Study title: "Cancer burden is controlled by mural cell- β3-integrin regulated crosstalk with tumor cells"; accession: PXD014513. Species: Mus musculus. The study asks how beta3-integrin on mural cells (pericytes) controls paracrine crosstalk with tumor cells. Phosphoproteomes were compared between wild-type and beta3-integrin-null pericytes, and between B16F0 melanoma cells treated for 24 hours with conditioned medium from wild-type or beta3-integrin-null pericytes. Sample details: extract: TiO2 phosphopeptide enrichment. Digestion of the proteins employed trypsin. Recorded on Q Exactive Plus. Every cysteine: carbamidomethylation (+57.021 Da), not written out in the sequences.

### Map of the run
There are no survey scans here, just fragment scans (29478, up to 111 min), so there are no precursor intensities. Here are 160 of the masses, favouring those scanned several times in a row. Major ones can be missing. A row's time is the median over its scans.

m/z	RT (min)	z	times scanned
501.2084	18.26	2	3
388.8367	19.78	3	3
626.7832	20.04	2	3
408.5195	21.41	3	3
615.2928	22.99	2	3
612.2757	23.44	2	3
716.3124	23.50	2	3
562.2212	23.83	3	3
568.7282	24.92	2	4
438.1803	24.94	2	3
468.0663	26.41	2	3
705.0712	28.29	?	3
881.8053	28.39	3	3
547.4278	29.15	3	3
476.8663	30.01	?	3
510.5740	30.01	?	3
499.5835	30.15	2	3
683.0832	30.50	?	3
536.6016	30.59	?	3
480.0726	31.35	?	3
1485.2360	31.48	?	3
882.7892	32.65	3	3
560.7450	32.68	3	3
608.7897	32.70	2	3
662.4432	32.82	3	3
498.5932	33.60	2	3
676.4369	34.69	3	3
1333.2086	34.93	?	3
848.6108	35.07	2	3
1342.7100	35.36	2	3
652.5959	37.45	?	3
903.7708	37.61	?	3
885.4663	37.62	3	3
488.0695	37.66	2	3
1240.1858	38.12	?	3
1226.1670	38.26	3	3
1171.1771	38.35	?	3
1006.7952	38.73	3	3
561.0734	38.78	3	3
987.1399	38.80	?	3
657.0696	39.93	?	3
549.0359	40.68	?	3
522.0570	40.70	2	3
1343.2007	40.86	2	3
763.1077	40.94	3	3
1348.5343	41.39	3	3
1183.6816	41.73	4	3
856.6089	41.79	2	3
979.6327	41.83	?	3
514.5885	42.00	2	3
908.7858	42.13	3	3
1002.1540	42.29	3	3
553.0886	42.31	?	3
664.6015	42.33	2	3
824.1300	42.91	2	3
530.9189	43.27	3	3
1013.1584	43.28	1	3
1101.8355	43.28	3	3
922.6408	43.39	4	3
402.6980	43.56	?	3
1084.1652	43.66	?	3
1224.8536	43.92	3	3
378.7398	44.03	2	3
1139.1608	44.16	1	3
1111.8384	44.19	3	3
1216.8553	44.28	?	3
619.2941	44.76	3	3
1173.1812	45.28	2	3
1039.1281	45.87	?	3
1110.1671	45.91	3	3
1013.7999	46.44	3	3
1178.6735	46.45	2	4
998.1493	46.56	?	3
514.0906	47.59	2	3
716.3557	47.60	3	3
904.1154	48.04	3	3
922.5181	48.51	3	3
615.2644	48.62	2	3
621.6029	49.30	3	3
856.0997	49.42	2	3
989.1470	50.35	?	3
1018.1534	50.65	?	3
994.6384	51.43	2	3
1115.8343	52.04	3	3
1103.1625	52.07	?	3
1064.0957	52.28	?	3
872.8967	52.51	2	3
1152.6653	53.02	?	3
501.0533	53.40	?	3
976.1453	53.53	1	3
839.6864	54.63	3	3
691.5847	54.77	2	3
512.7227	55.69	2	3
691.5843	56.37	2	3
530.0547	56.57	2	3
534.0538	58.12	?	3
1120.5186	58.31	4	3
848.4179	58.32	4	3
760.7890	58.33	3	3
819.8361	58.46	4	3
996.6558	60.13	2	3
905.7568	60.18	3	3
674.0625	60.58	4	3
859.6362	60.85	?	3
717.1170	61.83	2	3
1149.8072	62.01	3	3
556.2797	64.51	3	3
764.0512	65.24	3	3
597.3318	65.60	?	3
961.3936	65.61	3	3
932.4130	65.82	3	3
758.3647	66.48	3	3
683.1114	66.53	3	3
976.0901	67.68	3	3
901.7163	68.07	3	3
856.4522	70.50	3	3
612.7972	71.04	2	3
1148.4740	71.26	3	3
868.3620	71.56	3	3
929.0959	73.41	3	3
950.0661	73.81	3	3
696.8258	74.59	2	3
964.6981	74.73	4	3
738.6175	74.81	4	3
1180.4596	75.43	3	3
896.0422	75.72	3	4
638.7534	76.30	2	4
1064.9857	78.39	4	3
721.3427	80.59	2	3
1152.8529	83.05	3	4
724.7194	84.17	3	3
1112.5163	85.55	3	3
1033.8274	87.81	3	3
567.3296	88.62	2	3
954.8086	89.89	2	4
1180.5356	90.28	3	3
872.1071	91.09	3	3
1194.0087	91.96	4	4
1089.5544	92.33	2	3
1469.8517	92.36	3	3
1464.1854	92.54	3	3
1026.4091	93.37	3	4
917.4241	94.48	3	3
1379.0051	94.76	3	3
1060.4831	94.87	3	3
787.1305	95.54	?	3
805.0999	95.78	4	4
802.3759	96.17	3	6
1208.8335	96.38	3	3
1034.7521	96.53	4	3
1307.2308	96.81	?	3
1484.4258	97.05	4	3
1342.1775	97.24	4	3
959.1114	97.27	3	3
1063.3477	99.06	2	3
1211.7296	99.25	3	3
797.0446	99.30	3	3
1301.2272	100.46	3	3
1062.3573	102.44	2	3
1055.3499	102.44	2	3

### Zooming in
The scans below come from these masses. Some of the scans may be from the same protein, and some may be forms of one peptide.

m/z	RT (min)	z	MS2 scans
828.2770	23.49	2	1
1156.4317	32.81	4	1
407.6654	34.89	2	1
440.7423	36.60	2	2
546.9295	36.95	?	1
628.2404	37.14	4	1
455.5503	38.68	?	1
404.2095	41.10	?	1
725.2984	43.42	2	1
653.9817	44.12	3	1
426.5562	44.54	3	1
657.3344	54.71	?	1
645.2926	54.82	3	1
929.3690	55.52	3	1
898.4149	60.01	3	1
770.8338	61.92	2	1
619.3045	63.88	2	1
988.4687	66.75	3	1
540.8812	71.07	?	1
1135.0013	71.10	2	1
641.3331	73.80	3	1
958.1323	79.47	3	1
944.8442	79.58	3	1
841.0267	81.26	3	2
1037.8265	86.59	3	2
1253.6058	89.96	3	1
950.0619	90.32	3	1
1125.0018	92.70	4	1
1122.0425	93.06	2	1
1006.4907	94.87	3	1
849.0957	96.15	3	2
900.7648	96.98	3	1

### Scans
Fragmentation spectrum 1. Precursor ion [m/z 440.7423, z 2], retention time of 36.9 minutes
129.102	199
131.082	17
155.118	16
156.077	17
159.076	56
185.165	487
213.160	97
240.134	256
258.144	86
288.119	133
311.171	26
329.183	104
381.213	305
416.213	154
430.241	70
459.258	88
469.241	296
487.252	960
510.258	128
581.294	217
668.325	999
Sequence: none found

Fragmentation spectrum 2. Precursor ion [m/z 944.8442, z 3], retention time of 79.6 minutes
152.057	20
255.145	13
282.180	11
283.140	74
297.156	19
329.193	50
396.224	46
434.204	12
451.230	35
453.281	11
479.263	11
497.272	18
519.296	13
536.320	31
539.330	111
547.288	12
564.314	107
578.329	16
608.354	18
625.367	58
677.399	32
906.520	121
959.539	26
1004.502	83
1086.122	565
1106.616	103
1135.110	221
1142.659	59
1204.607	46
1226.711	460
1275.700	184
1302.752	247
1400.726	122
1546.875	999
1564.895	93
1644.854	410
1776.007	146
Sequence: PGQPALPQAVTKPFPVTVANIS(+79.97)PIPGR
Match confidence: probable, 90%
Source protein: XK-related protein 5 (Xkr5, Q5GH66)
Matched peaks:
152.057	20	?
255.145	13	a3+
282.180	11	int PAL
283.140	74	b3+
297.156	19	int QPA
329.193	50	y3+
396.224	46	int PQAV
434.204	12	b5-NH3+
451.230	35	b5+
453.281	11	?
479.263	11	?
497.272	18	int PQAVT
519.296	13	?
536.320	31	a6+
539.330	111	y5+
547.288	12	b6-NH3+
564.314	107	b6+
578.329	16	int PALPQA
608.354	18	y6-H3PO4+
625.367	58	int PQAVTK
677.399	32	?
906.520	121	y9-H3PO4+
959.539	26	b10+
1004.502	83	y9+
1086.122	565	y21-H3PO4++
1106.616	103	?
1135.110	221	y21++
1142.659	59	y22-H3PO4++
1204.607	46	y11+
1226.711	460	y24-H3PO4++
1275.700	184	y24++
1302.752	247	y13-H3PO4+
1400.726	122	y13+
1546.875	999	y15-H3PO4+
1564.895	93	?
1644.854	410	y15+
1776.007	146	y17-H3PO4+

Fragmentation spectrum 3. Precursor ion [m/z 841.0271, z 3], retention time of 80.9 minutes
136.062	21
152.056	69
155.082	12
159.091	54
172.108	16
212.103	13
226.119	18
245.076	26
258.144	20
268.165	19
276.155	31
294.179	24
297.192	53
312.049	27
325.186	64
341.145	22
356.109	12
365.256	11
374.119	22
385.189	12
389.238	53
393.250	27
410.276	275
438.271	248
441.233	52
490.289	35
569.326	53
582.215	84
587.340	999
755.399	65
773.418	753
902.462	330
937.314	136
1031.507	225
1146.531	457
Sequence: LGPGLPQDGS(+79.97)DEEDEEWPTLEK
Match confidence: confident, 99%
Source protein: Bystin (Bysl, O54825)
Matched peaks:
136.062	21	?
152.056	69	?
155.082	12	int GP
159.091	54	imm(W)
172.108	16	?
212.103	13	int GPG
226.119	18	int PQ
245.076	26	int DE
258.144	20	y2-H2O+
268.165	19	b3+
276.155	31	y2+
294.179	24	?
297.192	53	a4+
312.049	27	?
325.186	64	b4+
341.145	22	int PQD
356.109	12	int DEE-H2O
365.256	11	?
374.119	22	int DEE
385.189	12	int WPT
389.238	53	y3+
393.250	27	?
410.276	275	a5+
438.271	248	b5+
441.233	52	int PTLE
490.289	35	y4+
569.326	53	y5-H2O+
582.215	84	?
587.340	999	y5+
755.399	65	y6-H2O+
773.418	753	y6+
902.462	330	y7+
937.314	136	?
1031.507	225	y8+
1146.531	457	y9+

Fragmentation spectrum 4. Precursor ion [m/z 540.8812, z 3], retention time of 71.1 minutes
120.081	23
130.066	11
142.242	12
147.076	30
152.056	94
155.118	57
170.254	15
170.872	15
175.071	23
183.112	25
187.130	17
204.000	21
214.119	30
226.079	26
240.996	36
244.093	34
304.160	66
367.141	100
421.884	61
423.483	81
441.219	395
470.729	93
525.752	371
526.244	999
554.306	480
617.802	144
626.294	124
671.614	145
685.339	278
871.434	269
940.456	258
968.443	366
Sequence: SSS(+79.97)IQS(+79.97)WMLHER
Match confidence: likely, 80%
Other possibilities: SS(+79.97)SIQS(+79.97)WMLHER [unlikely, 10%]; S(+79.97)SSIQS(+79.97)WMLHER [unlikely, 10%]
These differ only in where the modification sits.
Source protein: Ott protein (Ott, Q62012)
Matched peaks for the first candidate:
120.081	23	?
130.066	11	?
142.242	12	?
147.076	30	a2+
152.056	94	?
155.118	57	?
170.254	15	?
170.872	15	?
175.071	23	b2+
183.112	25	?
187.130	17	?
204.000	21	?
214.119	30	?
226.079	26	?
240.996	36	?
244.093	34	b3-H3PO4+
304.160	66	y2+
367.141	100	?
421.884	61	?
423.483	81	?
441.219	395	y3+
470.729	93	y7-H3PO4++
525.752	371	?
526.244	999	?
554.306	480	y4+
617.802	144	?
626.294	124	?
671.614	145	?
685.339	278	y5+
871.434	269	y6+
940.456	258	y7-H3PO4+
968.443	366	?

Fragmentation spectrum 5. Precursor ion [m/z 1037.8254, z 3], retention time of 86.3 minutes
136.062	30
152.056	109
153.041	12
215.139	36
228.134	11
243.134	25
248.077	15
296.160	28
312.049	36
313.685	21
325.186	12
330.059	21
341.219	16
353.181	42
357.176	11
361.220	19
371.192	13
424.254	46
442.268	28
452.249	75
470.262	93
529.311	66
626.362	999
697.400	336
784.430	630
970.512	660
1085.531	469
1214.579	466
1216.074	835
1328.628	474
Sequence: ELAGVLPQVHGS(+79.97)WESLNEDWSAPPASVR
Match confidence: likely, 65%
Other possibilities: ELAGVLPQVHGSWES(+79.97)LNEDWSAPPASVR [unlikely, 25%]
These differ only in where the modification sits.
Source protein: a variant or close relative of Cdc42 effector protein 1 (Cdc42ep1, Q91W92)
Matched peaks for the first candidate:
136.062	30	?
152.056	109	?
153.041	12	?
215.139	36	a2+
228.134	11	int QV
243.134	25	b2+
248.077	15	?
296.160	28	b3-H2O+
312.049	36	?
313.685	21	y6++
325.186	12	int PQV
330.059	21	?
341.219	16	int LAGV
353.181	42	b4-H2O+
357.176	11	int LNE
361.220	19	y3+
371.192	13	b4+
424.254	46	?
442.268	28	a5+
452.249	75	b5-H2O+
470.262	93	b5+
529.311	66	y5+
626.362	999	y6+
697.400	336	y7+
784.430	630	y8+
970.512	660	y9+
1085.531	469	y10+
1214.579	466	y11+
1216.074	835	y22-H3PO4++
1328.628	474	y12+

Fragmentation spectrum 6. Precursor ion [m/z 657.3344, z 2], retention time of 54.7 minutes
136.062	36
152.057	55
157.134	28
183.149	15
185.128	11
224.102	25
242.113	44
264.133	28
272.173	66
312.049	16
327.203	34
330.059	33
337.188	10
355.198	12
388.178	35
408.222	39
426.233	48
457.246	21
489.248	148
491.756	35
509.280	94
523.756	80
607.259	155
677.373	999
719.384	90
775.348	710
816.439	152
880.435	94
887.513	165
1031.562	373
Sequence: AISGPLPAPAS(+79.97)PR
Match confidence: confident, 99%
Source protein: WAS/WASL-interacting protein family member 3 (Wipf3, P0C7L0)
Matched peaks:
136.062	36	?
152.057	55	?
157.134	28	a2+
183.149	15	?
185.128	11	b2+
224.102	25	int SGP-H2O
242.113	44	int SGP
264.133	28	?
272.173	66	y2+
312.049	16	?
327.203	34	?
330.059	33	?
337.188	10	int PAPA
355.198	12	int ISGP
388.178	35	y7++
408.222	39	b5-H2O+
426.233	48	b5+
457.246	21	?
489.248	148	?
491.756	35	?
509.280	94	y5-H3PO4+
523.756	80	?
607.259	155	y5+
677.373	999	y7-H3PO4+
719.384	90	?
775.348	710	y7+
816.439	152	?
880.435	94	?
887.513	165	y9-H3PO4+
1031.562	373	y11-H3PO4+

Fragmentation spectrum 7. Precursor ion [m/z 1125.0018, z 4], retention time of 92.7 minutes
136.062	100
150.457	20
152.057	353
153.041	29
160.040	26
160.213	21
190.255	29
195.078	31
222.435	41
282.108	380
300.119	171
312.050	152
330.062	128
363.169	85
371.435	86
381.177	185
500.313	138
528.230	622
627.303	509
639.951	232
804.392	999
Sequence: DPSVEVTQDLIDESEEERFEEMPETS(+79.97)HLIDLPACELSK
Match confidence: unlikely, 20%
Other possibilities: DPSVEVTQDLIDES(+79.97)EEERFEEMPETSHLIDLPACELSK [unlikely, 20%]; DPSVEVTQDLIDESEEERFEEMPET(+79.97)SHLIDLPACELSK [unlikely, 10%]; DPSVEVT(+79.97)QDLIDESEEERFEEMPETSHLIDLPACELSK [unlikely, 5%]
These differ only in where the modification sits.
Source protein: Serine/threonine-protein phosphatase 4 regulatory subunit 3B (Ppp4r3b, Q922R5), if the peptide is right
Matched peaks for the first candidate:
136.062	100	?
150.457	20	?
152.057	353	?
153.041	29	?
160.040	26	?
160.213	21	?
190.255	29	?
195.078	31	b2-H2O+
222.435	41	?
282.108	380	b3-H2O+
300.119	171	b3+
312.050	152	?
330.062	128	?
363.169	85	?
371.435	86	?
381.177	185	b4-H2O+
500.313	138	?
528.230	622	b5+
627.303	509	b6+
639.951	232	?
804.392	999	y7+

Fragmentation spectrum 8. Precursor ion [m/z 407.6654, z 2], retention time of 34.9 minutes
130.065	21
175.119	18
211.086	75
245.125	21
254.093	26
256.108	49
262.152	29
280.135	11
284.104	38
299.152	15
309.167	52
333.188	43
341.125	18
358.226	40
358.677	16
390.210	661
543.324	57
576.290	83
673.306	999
Sequence: AS(+79.97)WGASR
Match confidence: confident, 99%
Source protein: Cdc42 effector protein 1 (Cdc42ep1, Q91W92)
Matched peaks:
130.065	21	?
175.119	18	y1+
211.086	75	?
245.125	21	y2-NH3+
254.093	26	?
256.108	49	?
262.152	29	y2+
280.135	11	y5-NH3++
284.104	38	?
299.152	15	?
309.167	52	?
333.188	43	y3+
341.125	18	?
358.226	40	?
358.677	16	prec-H3PO4++
390.210	661	y4+
543.324	57	?
576.290	83	y5+
673.306	999	?

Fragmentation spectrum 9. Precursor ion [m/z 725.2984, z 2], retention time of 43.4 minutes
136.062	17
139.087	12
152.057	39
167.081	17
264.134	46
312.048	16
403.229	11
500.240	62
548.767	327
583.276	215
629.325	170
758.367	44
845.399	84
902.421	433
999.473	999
Sequence: DAS(+79.97)PPGSEPEIDR
Match confidence: confident, 99%
Source protein: Ott protein (Ott, Q62012)
Matched peaks:
136.062	17	?
139.087	12	?
152.057	39	?
167.081	17	?
264.134	46	?
312.048	16	?
403.229	11	y3+
500.240	62	y9++
548.767	327	y10++
583.276	215	y11-H3PO4++
629.325	170	y5+
758.367	44	y6+
845.399	84	y7+
902.421	433	y8+
999.473	999	y9+

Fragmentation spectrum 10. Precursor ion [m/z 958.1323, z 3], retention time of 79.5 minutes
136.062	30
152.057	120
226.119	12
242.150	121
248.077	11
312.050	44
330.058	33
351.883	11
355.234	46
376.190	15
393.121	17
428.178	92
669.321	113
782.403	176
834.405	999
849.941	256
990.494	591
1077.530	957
Sequence: IQIPDSQPQS(+79.97)PGPLGSLSGVGSSGGLSNR
Match confidence: probable, 90%
Source protein: WD repeat-containing protein 81 (Wdr81, Q5ND34)
Matched peaks:
136.062	30	?
152.057	120	?
226.119	12	int QP
242.150	121	b2+
248.077	11	?
312.050	44	?
330.058	33	?
351.883	11	?
355.234	46	b3+
376.190	15	y3+
393.121	17	?
428.178	92	int PDSQ
669.321	113	?
782.403	176	b7+
834.405	999	y9+
849.941	256	y19++
990.494	591	y11+
1077.530	957	y12+

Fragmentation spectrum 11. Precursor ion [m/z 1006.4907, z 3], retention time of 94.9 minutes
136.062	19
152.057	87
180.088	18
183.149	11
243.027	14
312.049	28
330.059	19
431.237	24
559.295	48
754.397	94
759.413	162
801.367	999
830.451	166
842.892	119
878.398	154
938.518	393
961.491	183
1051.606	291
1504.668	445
Sequence: LPLTEAELALIAT(+79.97)PPEDSDMASLQQQR
Match confidence: probable, 90%
Source protein: Perilipin-3 (Plin3, Q9DBG5)
Matched peaks:
136.062	19	?
152.057	87	?
180.088	18	?
183.149	11	a2+
243.027	14	?
312.049	28	?
330.059	19	?
431.237	24	y3+
559.295	48	y4+
754.397	94	b7+
759.413	162	y6+
801.367	999	y14++
830.451	166	y7+
842.892	119	y15-H3PO4++
878.398	154	y16-H3PO4++
938.518	393	b9+
961.491	183	y8+
1051.606	291	b10+
1504.668	445	y13+

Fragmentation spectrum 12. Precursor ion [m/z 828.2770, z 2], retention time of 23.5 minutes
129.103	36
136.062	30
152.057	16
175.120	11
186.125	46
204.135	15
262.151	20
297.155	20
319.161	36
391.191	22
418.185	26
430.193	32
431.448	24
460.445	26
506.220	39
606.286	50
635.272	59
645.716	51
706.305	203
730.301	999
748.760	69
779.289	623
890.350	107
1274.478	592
Sequence: GKEDS(+79.97)AS(+79.97)DAEDESR
Match confidence: confident, 99%
Source protein: Cell division cycle-associated 7-like protein (Cdca7l, Q922M5)
Matched peaks:
129.103	36	?
136.062	30	?
152.057	16	?
175.120	11	y1+
186.125	46	b2+
204.135	15	?
262.151	20	y2+
297.155	20	b3-H2O+
319.161	36	?
391.191	22	y3+
418.185	26	?
430.193	32	b4+
431.448	24	?
460.445	26	?
506.220	39	y4+
606.286	50	?
635.272	59	y5+
645.716	51	?
706.305	203	y6+
730.301	999	?
748.760	69	?
779.289	623	prec-H3PO4++
890.350	107	y8-H3PO4+
1274.478	592	?

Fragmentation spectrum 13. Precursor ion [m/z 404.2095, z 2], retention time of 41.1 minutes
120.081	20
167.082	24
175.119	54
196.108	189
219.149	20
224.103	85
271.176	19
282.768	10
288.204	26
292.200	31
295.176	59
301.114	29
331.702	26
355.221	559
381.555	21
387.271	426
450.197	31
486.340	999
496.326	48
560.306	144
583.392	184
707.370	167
Sequence: GS(+79.97)PVVLR
Match confidence: confident, 99%
Source protein: XK-related protein 5 (Xkr5, Q5GH66)
Matched peaks:
120.081	20	?
167.082	24	?
175.119	54	y1+
196.108	189	?
219.149	20	?
224.103	85	b3-H3PO4+
271.176	19	y2-NH3+
282.768	10	?
288.204	26	y2+
292.200	31	y5++
295.176	59	?
301.114	29	?
331.702	26	?
355.221	559	prec-H3PO4++
381.555	21	?
387.271	426	y3+
450.197	31	?
486.340	999	y4+
496.326	48	?
560.306	144	?
583.392	184	y5+
707.370	167	?

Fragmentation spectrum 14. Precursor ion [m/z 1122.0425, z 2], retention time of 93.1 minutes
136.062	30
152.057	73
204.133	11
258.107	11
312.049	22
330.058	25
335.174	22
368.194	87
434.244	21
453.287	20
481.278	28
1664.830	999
Sequence: NAIS(+79.97)LPQLNQATYDSLVMGK
Match confidence: probable, 90%
Source protein: Cdc42 effector protein 1 (Cdc42ep1, Q91W92)
Matched peaks:
136.062	30	?
152.057	73	?
204.133	11	y2+
258.107	11	?
312.049	22	?
330.058	25	?
335.174	22	y3+
368.194	87	b4-H3PO4+
434.244	21	y4+
453.287	20	?
481.278	28	b5-H3PO4+
1664.830	999	y15+

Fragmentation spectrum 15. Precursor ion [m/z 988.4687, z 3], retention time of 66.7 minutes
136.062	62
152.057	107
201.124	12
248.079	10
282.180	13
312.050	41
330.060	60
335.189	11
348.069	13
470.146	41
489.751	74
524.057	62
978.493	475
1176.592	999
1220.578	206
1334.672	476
Sequence: LSVGSVS(+79.97)SRPST(+79.97)PTLGTPTPQTMSVSTK
Match confidence: unlikely, 15%
Other possibilities: LSVGSVSS(+79.97)RPST(+79.97)PTLGTPTPQTMSVSTK [unlikely, 10%]; LSVGSVSSRPS(+79.97)T(+79.97)PTLGTPTPQTMSVSTK [unlikely, 10%]; LSVGSVS(+79.97)SRPS(+79.97)TPTLGTPTPQTMSVSTK [unlikely, 10%]
These differ only in where the modification sits.
Source protein: Transcription initiation factor TFIID subunit 9 (Taf9, Q8VI33), if the peptide is right
Matched peaks for the first candidate:
136.062	62	?
152.057	107	?
201.124	12	b2+
248.079	10	?
282.180	13	b3-H2O+
312.050	41	?
330.060	60	?
335.189	11	y3+
348.069	13	?
470.146	41	?
489.751	74	y9++
524.057	62	?
978.493	475	y9+
1176.592	999	y11+
1220.578	206	b12-H3PO4+
1334.672	476	y13+

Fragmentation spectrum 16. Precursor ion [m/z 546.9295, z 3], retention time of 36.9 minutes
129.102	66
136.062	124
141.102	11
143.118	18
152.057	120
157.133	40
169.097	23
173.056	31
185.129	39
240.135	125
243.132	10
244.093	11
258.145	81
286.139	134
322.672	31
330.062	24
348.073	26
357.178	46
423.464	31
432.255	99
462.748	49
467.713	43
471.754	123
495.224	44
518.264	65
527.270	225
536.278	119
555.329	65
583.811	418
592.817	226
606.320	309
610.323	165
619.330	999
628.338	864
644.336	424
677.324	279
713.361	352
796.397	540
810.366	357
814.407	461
Sequence: DGLALEKTS(+79.97)PDREK
Match confidence: confident, 98%
Source protein: Arginine/serine-rich coiled-coil protein 2 (Rsrc2, S4R2L4)
Matched peaks:
129.102	66	y1-H2O+
136.062	124	?
141.102	11	?
143.118	18	?
152.057	120	?
157.133	40	int LA-CO
169.097	23	?
173.056	31	b2+
185.129	39	int LA
240.135	125	?
243.132	10	int LE
244.093	11	?
258.145	81	a3+
286.139	134	b3+
322.672	31	y5++
330.062	24	?
348.073	26	?
357.178	46	b4+
423.464	31	?
432.255	99	y3+
462.748	49	?
467.713	43	?
471.754	123	y8-H3PO4++
495.224	44	?
518.264	65	?
527.270	225	?
536.278	119	y9-H3PO4++
555.329	65	?
583.811	418	?
592.817	226	y10-H3PO4++
606.320	309	?
610.323	165	?
619.330	999	?
628.338	864	y11-H3PO4++
644.336	424	y5+
677.324	279	y11++
713.361	352	y6-H3PO4+
796.397	540	?
810.366	357	?
814.407	461	y7-H3PO4+

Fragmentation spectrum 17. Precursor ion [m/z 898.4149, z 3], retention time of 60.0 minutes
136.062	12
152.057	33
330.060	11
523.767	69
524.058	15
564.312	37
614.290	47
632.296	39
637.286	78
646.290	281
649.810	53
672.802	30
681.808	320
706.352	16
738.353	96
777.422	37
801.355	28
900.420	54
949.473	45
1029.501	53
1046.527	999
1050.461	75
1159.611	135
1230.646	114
Sequence: none found

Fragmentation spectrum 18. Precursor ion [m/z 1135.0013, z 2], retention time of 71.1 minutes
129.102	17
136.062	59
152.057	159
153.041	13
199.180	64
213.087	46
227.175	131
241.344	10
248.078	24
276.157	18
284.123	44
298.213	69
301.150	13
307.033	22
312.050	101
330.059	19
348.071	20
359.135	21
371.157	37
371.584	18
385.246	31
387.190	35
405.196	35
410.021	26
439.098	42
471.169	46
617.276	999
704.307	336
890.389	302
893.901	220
Sequence: LLASPDAS(+79.97)TLENSWSPDEEK
Match confidence: unlikely, 35%
Other possibilities: LLASPDASTLENS(+79.97)WSPDEEK [unlikely, 25%]; LLASPDAST(+79.97)LENSWSPDEEK [unlikely, 20%]
These differ only in where the modification sits.
Source protein: V-type proton ATPase subunit a (Tcirg1, Q91W06)
Matched peaks for the first candidate:
129.102	17	y1-H2O+
136.062	59	?
152.057	159	?
153.041	13	?
199.180	64	a2+
213.087	46	int PD
227.175	131	b2+
241.344	10	?
248.078	24	?
276.157	18	y2+
284.123	44	int PDA
298.213	69	b3+
301.150	13	?
307.033	22	?
312.050	101	?
330.059	19	?
348.071	20	?
359.135	21	?
371.157	37	int ASPD
371.584	18	?
385.246	31	b4+
387.190	35	y3-H2O+
405.196	35	y3+
410.021	26	?
439.098	42	?
471.169	46	int PDEE
617.276	999	y5+
704.307	336	y6+
890.389	302	y7+
893.901	220	y16-H3PO4++

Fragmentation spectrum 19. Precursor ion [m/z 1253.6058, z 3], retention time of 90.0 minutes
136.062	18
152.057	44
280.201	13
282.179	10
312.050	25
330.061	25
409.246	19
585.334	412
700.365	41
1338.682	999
Sequence: unidentified

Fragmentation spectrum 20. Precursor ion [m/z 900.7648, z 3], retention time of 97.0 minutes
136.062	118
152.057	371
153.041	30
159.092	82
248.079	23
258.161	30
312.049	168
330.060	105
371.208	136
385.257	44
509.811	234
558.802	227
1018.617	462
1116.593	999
Sequence: LAWVGDVFTTT(+79.97)PTDPRPLTS(+79.97)PLR
Match confidence: unlikely, 30%
Other possibilities: LAWVGDVFTT(+79.97)TPTDPRPLTS(+79.97)PLR [unlikely, 10%]; LAWVGDVFT(+79.97)TTPTDPRPLTS(+79.97)PLR [unlikely, 10%]; LAWVGDVFTTTPT(+79.97)DPRPLTS(+79.97)PLR [unlikely, 5%]
These differ only in where the modification sits.
Source protein: Protein PRRC2A (Prrc2a, Q7TSC1), if the peptide is right
Matched peaks for the first candidate:
136.062	118	?
152.057	371	?
153.041	30	?
159.092	82	imm(W)
248.079	23	?
258.161	30	?
312.049	168	?
330.060	105	?
371.208	136	b3+
385.257	44	y3+
509.811	234	y9-H3PO4++
558.802	227	y9++
1018.617	462	y9-H3PO4+
1116.593	999	y9+

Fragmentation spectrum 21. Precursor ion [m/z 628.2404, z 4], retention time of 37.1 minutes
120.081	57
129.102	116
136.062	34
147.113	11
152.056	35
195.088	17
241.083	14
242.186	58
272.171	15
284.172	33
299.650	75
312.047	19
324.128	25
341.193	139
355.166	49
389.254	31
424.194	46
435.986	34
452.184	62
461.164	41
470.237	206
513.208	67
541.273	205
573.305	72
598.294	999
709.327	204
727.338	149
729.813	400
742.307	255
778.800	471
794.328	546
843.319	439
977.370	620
Sequence: LKFS(+79.97)DEEDGRDS(+79.97)DEEGAEGHK
Match confidence: confident, 99%
Source protein: Protein PRRC2A (Prrc2a, Q7TSC1)
Matched peaks:
120.081	57	imm(F)
129.102	116	y1-H2O+
136.062	34	?
147.113	11	y1+
152.056	35	?
195.088	17	int GH
241.083	14	?
242.186	58	b2+
272.171	15	?
284.172	33	y2+
299.650	75	y6++
312.047	19	?
324.128	25	int EGH
341.193	139	y3+
355.166	49	y7-H2O++
389.254	31	b3+
424.194	46	?
435.986	34	?
452.184	62	?
461.164	41	?
470.237	206	y4+
513.208	67	?
541.273	205	y5+
573.305	72	b5-H3PO4+
598.294	999	y6+
709.327	204	y7-H2O+
727.338	149	y7+
729.813	400	?
742.307	255	y14-H3PO4++
778.800	471	b13-H3PO4++
794.328	546	?
843.319	439	b14-H3PO4++
977.370	620	?

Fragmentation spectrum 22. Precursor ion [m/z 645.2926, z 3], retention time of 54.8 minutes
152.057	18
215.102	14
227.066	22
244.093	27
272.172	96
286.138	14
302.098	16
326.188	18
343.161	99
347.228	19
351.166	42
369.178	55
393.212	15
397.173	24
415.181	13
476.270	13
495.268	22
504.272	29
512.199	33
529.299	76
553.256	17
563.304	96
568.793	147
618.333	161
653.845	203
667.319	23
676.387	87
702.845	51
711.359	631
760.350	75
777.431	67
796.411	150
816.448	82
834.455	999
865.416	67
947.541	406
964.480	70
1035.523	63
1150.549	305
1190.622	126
Sequence: EDGIDAVEVAADRPGS(+79.97)PR
Match confidence: confident, 99%
Source protein: Splicing regulator SDE2 (Sde2, Q8K1J5)
Matched peaks:
152.057	18	?
215.102	14	?
227.066	22	b2-H2O+
244.093	27	?
272.172	96	y2+
286.138	14	int DGI
302.098	16	b3+
326.188	18	y6-H3PO4++
343.161	99	?
347.228	19	?
351.166	42	?
369.178	55	?
393.212	15	?
397.173	24	b4-H2O+
415.181	13	b4+
476.270	13	?
495.268	22	y5-H3PO4+
504.272	29	y10-H3PO4++
512.199	33	b5-H2O+
529.299	76	?
553.256	17	y10++
563.304	96	?
568.793	147	y11-H3PO4++
618.333	161	y12-H3PO4++
653.845	203	y13-H3PO4++
667.319	23	y12++
676.387	87	?
702.845	51	y13++
711.359	631	y14-H3PO4++
760.350	75	y14++
777.431	67	?
796.411	150	y16-H3PO4++
816.448	82	?
834.455	999	?
865.416	67	?
947.541	406	?
964.480	70	?
1035.523	63	?
1150.549	305	?
1190.622	126	?

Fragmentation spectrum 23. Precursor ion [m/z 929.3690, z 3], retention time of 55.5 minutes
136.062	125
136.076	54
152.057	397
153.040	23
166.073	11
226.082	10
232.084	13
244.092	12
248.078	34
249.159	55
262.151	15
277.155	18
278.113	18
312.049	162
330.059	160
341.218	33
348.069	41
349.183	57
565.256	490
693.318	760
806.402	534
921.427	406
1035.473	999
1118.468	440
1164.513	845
Sequence: YLEAANS(+79.97)EEEYNEENDIQSESSR
Match confidence: likely, 80%
Other possibilities: YLEAANSEEEY(+79.97)NEENDIQSESSR [unlikely, 10%]
These differ only in where the modification sits.
Source protein: Ott protein (Ott, Q62012)
Matched peaks for the first candidate:
136.062	125	?
136.076	54	imm(Y)
152.057	397	?
153.040	23	?
166.073	11	?
226.082	10	int NE-H2O
232.084	13	?
244.092	12	int NE
248.078	34	?
249.159	55	a2+
262.151	15	y2+
277.155	18	b2+
278.113	18	int YN
312.049	162	?
330.059	160	?
341.218	33	?
348.069	41	?
349.183	57	y3+
565.256	490	y5+
693.318	760	y6+
806.402	534	y7+
921.427	406	y8+
1035.473	999	y9+
1118.468	440	b10-H3PO4+
1164.513	845	y10+

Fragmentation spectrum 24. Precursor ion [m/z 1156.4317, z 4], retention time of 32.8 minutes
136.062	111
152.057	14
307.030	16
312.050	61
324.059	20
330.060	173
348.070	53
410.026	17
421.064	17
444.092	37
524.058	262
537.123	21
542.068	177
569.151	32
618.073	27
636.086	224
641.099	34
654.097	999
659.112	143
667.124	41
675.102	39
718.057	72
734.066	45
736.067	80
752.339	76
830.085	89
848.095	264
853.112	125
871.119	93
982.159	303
Sequence: no peptide assigned

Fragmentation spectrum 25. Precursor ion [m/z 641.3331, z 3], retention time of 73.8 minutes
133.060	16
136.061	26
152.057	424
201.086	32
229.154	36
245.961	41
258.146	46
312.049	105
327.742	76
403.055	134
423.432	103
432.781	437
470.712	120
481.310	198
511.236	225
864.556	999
Sequence: MAS(+79.97)PAAPSPAPPPISPIIK
Match confidence: possible, 45%
Other possibilities: MASPAAPS(+79.97)PAPPPISPIIK [unlikely, 10%]
These differ only in where the modification sits.
Source protein: Cdc42 effector protein 1 (Cdc42ep1, Q91W92), if the peptide is right
Matched peaks for the first candidate:
133.060	16	?
136.061	26	?
152.057	424	?
201.086	32	?
229.154	36	?
245.961	41	?
258.146	46	?
312.049	105	?
327.742	76	?
403.055	134	?
423.432	103	?
432.781	437	y8++
470.712	120	?
481.310	198	y9++
511.236	225	b6-H3PO4+
864.556	999	y8+

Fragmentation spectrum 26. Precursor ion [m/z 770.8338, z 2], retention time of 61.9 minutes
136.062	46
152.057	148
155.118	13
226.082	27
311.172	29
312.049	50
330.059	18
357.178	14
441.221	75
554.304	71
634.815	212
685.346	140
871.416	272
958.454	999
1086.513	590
Sequence: SSS(+79.97)IQSWMLHER
Match confidence: possible, 60%
Other possibilities: SS(+79.97)SIQSWMLHER [unlikely, 20%]; S(+79.97)SSIQSWMLHER [unlikely, 15%]
These differ only in where the modification sits.
Source protein: Ott protein (Ott, Q62012)
Matched peaks for the first candidate:
136.062	46	?
152.057	148	?
155.118	13	?
226.082	27	?
311.172	29	?
312.049	50	?
330.059	18	?
357.178	14	b4-H3PO4+
441.221	75	y3+
554.304	71	y4+
634.815	212	y10-H3PO4++
685.346	140	y5+
871.416	272	y6+
958.454	999	y7+
1086.513	590	y8+

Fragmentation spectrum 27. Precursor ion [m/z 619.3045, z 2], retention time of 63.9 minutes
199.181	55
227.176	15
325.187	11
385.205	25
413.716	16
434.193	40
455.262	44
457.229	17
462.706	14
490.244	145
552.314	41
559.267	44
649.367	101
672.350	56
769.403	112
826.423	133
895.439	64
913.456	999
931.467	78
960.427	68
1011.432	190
Sequence: LISGPLS(+79.97)PMSR
Match confidence: confident, 98%
Source protein: Protein PRRC2A (Prrc2a, Q7TSC1)
Matched peaks:
199.181	55	a2+
227.176	15	b2+
325.187	11	?
385.205	25	y7-H3PO4++
413.716	16	y8-H3PO4++
434.193	40	y7++
455.262	44	?
457.229	17	y9-H3PO4++
462.706	14	y8++
490.244	145	y4+
552.314	41	?
559.267	44	y5-H3PO4+
649.367	101	?
672.350	56	y6-H3PO4+
769.403	112	y7-H3PO4+
826.423	133	y8-H3PO4+
895.439	64	?
913.456	999	y9-H3PO4+
931.467	78	?
960.427	68	?
1011.432	190	y9+

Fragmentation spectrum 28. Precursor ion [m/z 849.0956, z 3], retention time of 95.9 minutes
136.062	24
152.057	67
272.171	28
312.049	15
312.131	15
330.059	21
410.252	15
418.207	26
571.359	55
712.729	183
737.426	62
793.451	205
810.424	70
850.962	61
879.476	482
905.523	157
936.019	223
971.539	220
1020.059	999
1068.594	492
Sequence: GGNT(+79.97)PPALGDLFAGGFPVLRPAGQR
Match confidence: probable, 90%
Source protein: WAS/WASL-interacting protein family member 3 (Wipf3, P0C7L0)
Matched peaks:
136.062	24	?
152.057	67	?
272.171	28	?
312.049	15	?
312.131	15	b4-H3PO4+
330.059	21	?
410.252	15	?
418.207	26	?
571.359	55	?
712.729	183	?
737.426	62	?
793.451	205	y15++
810.424	70	?
850.962	61	y16++
879.476	482	y17++
905.523	157	?
936.019	223	y18++
971.539	220	y19++
1020.059	999	y20++
1068.594	492	y21++

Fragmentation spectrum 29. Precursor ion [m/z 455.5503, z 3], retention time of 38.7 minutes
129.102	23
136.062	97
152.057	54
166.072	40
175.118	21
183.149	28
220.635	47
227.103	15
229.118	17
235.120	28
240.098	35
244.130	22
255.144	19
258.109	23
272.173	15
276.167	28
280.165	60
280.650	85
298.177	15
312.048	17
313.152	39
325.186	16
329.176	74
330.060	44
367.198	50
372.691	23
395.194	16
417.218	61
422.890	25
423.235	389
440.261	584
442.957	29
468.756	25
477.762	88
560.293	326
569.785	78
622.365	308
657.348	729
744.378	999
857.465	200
Sequence: KDS(+79.97)PISPHFTR
Match confidence: confident, 99%
Source protein: Lipopolysaccharide-responsive and beige-like anchor protein (Lrba, Q9ESE1)
Matched peaks:
129.102	23	?
136.062	97	?
152.057	54	?
166.072	40	?
175.118	21	y1+
183.149	28	?
220.635	47	?
227.103	15	b2-NH3+
229.118	17	?
235.120	28	int PH
240.098	35	?
244.130	22	b2+
255.144	19	?
258.109	23	?
272.173	15	?
276.167	28	y2+
280.165	60	int PIS-H2O
280.650	85	y4++
298.177	15	int PIS
312.048	17	?
313.152	39	b3-H3PO4+
325.186	16	?
329.176	74	y5++
330.060	44	?
367.198	50	?
372.691	23	y6++
395.194	16	?
417.218	61	?
422.890	25	prec-H3PO4+++
423.235	389	y3+
440.261	584	?
442.957	29	?
468.756	25	y8-H2O++
477.762	88	y8++
560.293	326	y4+
569.785	78	y10-H3PO4++
622.365	308	?
657.348	729	y5+
744.378	999	y6+
857.465	200	y7+

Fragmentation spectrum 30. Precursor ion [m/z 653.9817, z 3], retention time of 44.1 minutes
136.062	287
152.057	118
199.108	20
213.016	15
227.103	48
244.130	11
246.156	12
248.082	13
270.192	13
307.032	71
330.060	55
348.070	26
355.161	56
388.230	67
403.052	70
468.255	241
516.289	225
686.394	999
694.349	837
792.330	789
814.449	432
Sequence: RLES(+79.97)PEPEQQGLQAAAR
Match confidence: confident, 99%
Source protein: Protein PIMREG (Pimreg, Q8BFY7)
Matched peaks:
136.062	287	?
152.057	118	?
199.108	20	int PE-CO
213.016	15	?
227.103	48	int PE
244.130	11	?
246.156	12	y2+
248.082	13	?
270.192	13	b2+
307.032	71	?
330.060	55	?
348.070	26	?
355.161	56	int PEQ
388.230	67	y4+
403.052	70	?
468.255	241	b4-H3PO4+
516.289	225	y5+
686.394	999	y7+
694.349	837	b6-H3PO4+
792.330	789	b6+
814.449	432	y8+

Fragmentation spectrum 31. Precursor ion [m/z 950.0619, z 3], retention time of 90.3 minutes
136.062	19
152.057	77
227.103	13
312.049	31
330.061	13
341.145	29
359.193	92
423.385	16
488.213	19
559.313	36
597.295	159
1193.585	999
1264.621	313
Sequence: QITQEDDDS(+79.97)DEEVAPENFFSLPDK
Match confidence: possible, 40%
Other possibilities: QIT(+79.97)QEDDDSDEEVAPENFFSLPDK [unlikely, 20%]
These differ only in where the modification sits.
Source protein: Papillary Renal Cell carcinoma (Translocation-associated) (Prcc, Q9EQC8), if the peptide is right
Matched peaks for the first candidate:
136.062	19	?
152.057	77	?
227.103	13	int PE
312.049	31	?
330.061	13	?
341.145	29	int PEN
359.193	92	y3+
423.385	16	?
488.213	19	int PENF
559.313	36	y5+
597.295	159	y10++
1193.585	999	y10+
1264.621	313	y11+

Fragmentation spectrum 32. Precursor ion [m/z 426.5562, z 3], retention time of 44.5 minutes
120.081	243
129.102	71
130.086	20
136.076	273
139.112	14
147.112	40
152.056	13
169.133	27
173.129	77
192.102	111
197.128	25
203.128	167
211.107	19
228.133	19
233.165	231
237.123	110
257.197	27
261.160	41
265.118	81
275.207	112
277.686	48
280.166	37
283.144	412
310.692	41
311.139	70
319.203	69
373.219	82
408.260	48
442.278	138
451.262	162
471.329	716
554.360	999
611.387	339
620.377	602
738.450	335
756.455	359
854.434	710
Sequence: IFYTTT(+79.97)PVKK
Match confidence: confident, 98%
Source protein: Endoribonuclease LACTB2 (Lactb2, Q99KR3)
Matched peaks:
120.081	243	imm(F)
129.102	71	y1-H2O+
130.086	20	y1-NH3+
136.076	273	imm(Y)
139.112	14	?
147.112	40	y1+
152.056	13	?
169.133	27	int PV-CO
173.129	77	?
192.102	111	?
197.128	25	int PV
203.128	167	?
211.107	19	?
228.133	19	?
233.165	231	a2+
237.123	110	int YT-CO
257.197	27	y2-H2O+
261.160	41	b2+
265.118	81	int YT
275.207	112	y2+
277.686	48	y5-H3PO4++
280.166	37	?
283.144	412	int FY-CO
310.692	41	?
311.139	70	int FY
319.203	69	?
373.219	82	?
408.260	48	?
442.278	138	?
451.262	162	?
471.329	716	y4+
554.360	999	y5-H3PO4+
611.387	339	?
620.377	602	?
738.450	335	?
756.455	359	y7-H3PO4+
854.434	710	y7+

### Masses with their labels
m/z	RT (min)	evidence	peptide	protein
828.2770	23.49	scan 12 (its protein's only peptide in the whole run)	GKEDS(+79.97)AS(+79.97)DAEDESR	Cdca7l (rests on one peptide)
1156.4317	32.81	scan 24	unassigned	-
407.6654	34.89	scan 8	AS(+79.97)WGASR	Cdc42ep1
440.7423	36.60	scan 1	unassigned	-
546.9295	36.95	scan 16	DGLALEKTS(+79.97)PDREK	Rsrc2
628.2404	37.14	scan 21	LKFS(+79.97)DEEDGRDS(+79.97)DEEGAEGHK	Prrc2a
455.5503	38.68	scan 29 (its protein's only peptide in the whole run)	KDS(+79.97)PISPHFTR	Lrba (rests on one peptide)
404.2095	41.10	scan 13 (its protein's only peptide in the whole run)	GS(+79.97)PVVLR	Xkr5 (rests on one peptide)
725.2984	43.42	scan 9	DAS(+79.97)PPGSEPEIDR	Ott
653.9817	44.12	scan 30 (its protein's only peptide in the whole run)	RLES(+79.97)PEPEQQGLQAAAR	Pimreg (rests on one peptide)
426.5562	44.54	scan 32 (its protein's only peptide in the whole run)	IFYTTT(+79.97)PVKK	Lactb2 (rests on one peptide)
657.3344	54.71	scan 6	AISGPLPAPAS(+79.97)PR	Wipf3
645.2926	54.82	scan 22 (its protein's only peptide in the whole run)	EDGIDAVEVAADRPGS(+79.97)PR	Sde2 (rests on one peptide)
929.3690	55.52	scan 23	YLEAANS(+79.97)EEEYNEENDIQSESSR (site uncertain)	Ott
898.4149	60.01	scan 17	unassigned	-
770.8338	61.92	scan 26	SSS(+79.97)IQSWMLHER (site uncertain)	Ott
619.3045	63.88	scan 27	LISGPLS(+79.97)PMSR	Prrc2a
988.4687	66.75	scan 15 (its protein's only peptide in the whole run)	LSVGSVS(+79.97)SRPST(+79.97)PTLGTPTPQTMSVSTK (only a guess)	Taf9, if the peptide is right (rests on one peptide)
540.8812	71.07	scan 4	SSS(+79.97)IQS(+79.97)WMLHER (site uncertain)	Ott
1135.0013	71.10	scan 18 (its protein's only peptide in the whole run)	LLASPDAS(+79.97)TLENSWSPDEEK (site uncertain)	Tcirg1 (rests on one peptide)
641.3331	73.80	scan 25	MAS(+79.97)PAAPSPAPPPISPIIK (only a guess)	Cdc42ep1, if the peptide is right
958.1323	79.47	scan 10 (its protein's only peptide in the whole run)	IQIPDSQPQS(+79.97)PGPLGSLSGVGSSGGLSNR	Wdr81 (rests on one peptide)
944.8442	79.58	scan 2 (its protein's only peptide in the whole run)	PGQPALPQAVTKPFPVTVANIS(+79.97)PIPGR	Xkr5 (rests on one peptide)
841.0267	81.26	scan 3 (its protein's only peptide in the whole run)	LGPGLPQDGS(+79.97)DEEDEEWPTLEK	Bysl (rests on one peptide)
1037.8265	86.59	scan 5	ELAGVLPQVHGS(+79.97)WESLNEDWSAPPASVR (site uncertain)	a variant or close relative of Cdc42ep1
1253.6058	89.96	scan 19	unassigned	-
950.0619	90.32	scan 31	QITQEDDDS(+79.97)DEEVAPENFFSLPDK (only a guess)	Prcc, if the peptide is right
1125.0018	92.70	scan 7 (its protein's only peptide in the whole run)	DPSVEVTQDLIDESEEERFEEMPETS(+79.97)HLIDLPACELSK (only a guess)	Ppp4r3b, if the peptide is right (rests on one peptide)
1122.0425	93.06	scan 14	NAIS(+79.97)LPQLNQATYDSLVMGK	Cdc42ep1
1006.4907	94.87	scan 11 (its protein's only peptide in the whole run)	LPLTEAELALIAT(+79.97)PPEDSDMASLQQQR	Plin3 (rests on one peptide)
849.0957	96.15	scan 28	GGNT(+79.97)PPALGDLFAGGFPVLRPAGQR	Wipf3
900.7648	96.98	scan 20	LAWVGDVFTTT(+79.97)PTDPRPLTS(+79.97)PLR (only a guess)	Prrc2a, if the peptide is right

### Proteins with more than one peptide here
- Scans 2 and 13: 2 peptides of XK-related protein 5 (Xkr5, Q5GH66). These scans cover residues 558-564 and 576-602 of its 676 residues.
- Scans 4, 9, 23 and 26: 3 peptides of Ott protein (Ott, Q62012). These scans cover residues 13-35, 357-368 and 382-394 of its 449 residues.
- Scans 5, 8 and 14: 3 peptides of Cdc42 effector protein 1 (Cdc42ep1, Q91W92) or of its close relatives. Scan 25 may belong here too.
- Scans 6 and 28: 2 peptides of WAS/WASL-interacting protein family member 3 (Wipf3, P0C7L0). These scans cover residues 103-127 and 151-163 of its 485 residues.
- Scans 21 and 27: 2 peptides of Protein PRRC2A (Prrc2a, Q7TSC1). These scans cover residues 339-359 and 1211-1221 of its 2158 residues. Scan 20 may belong here too.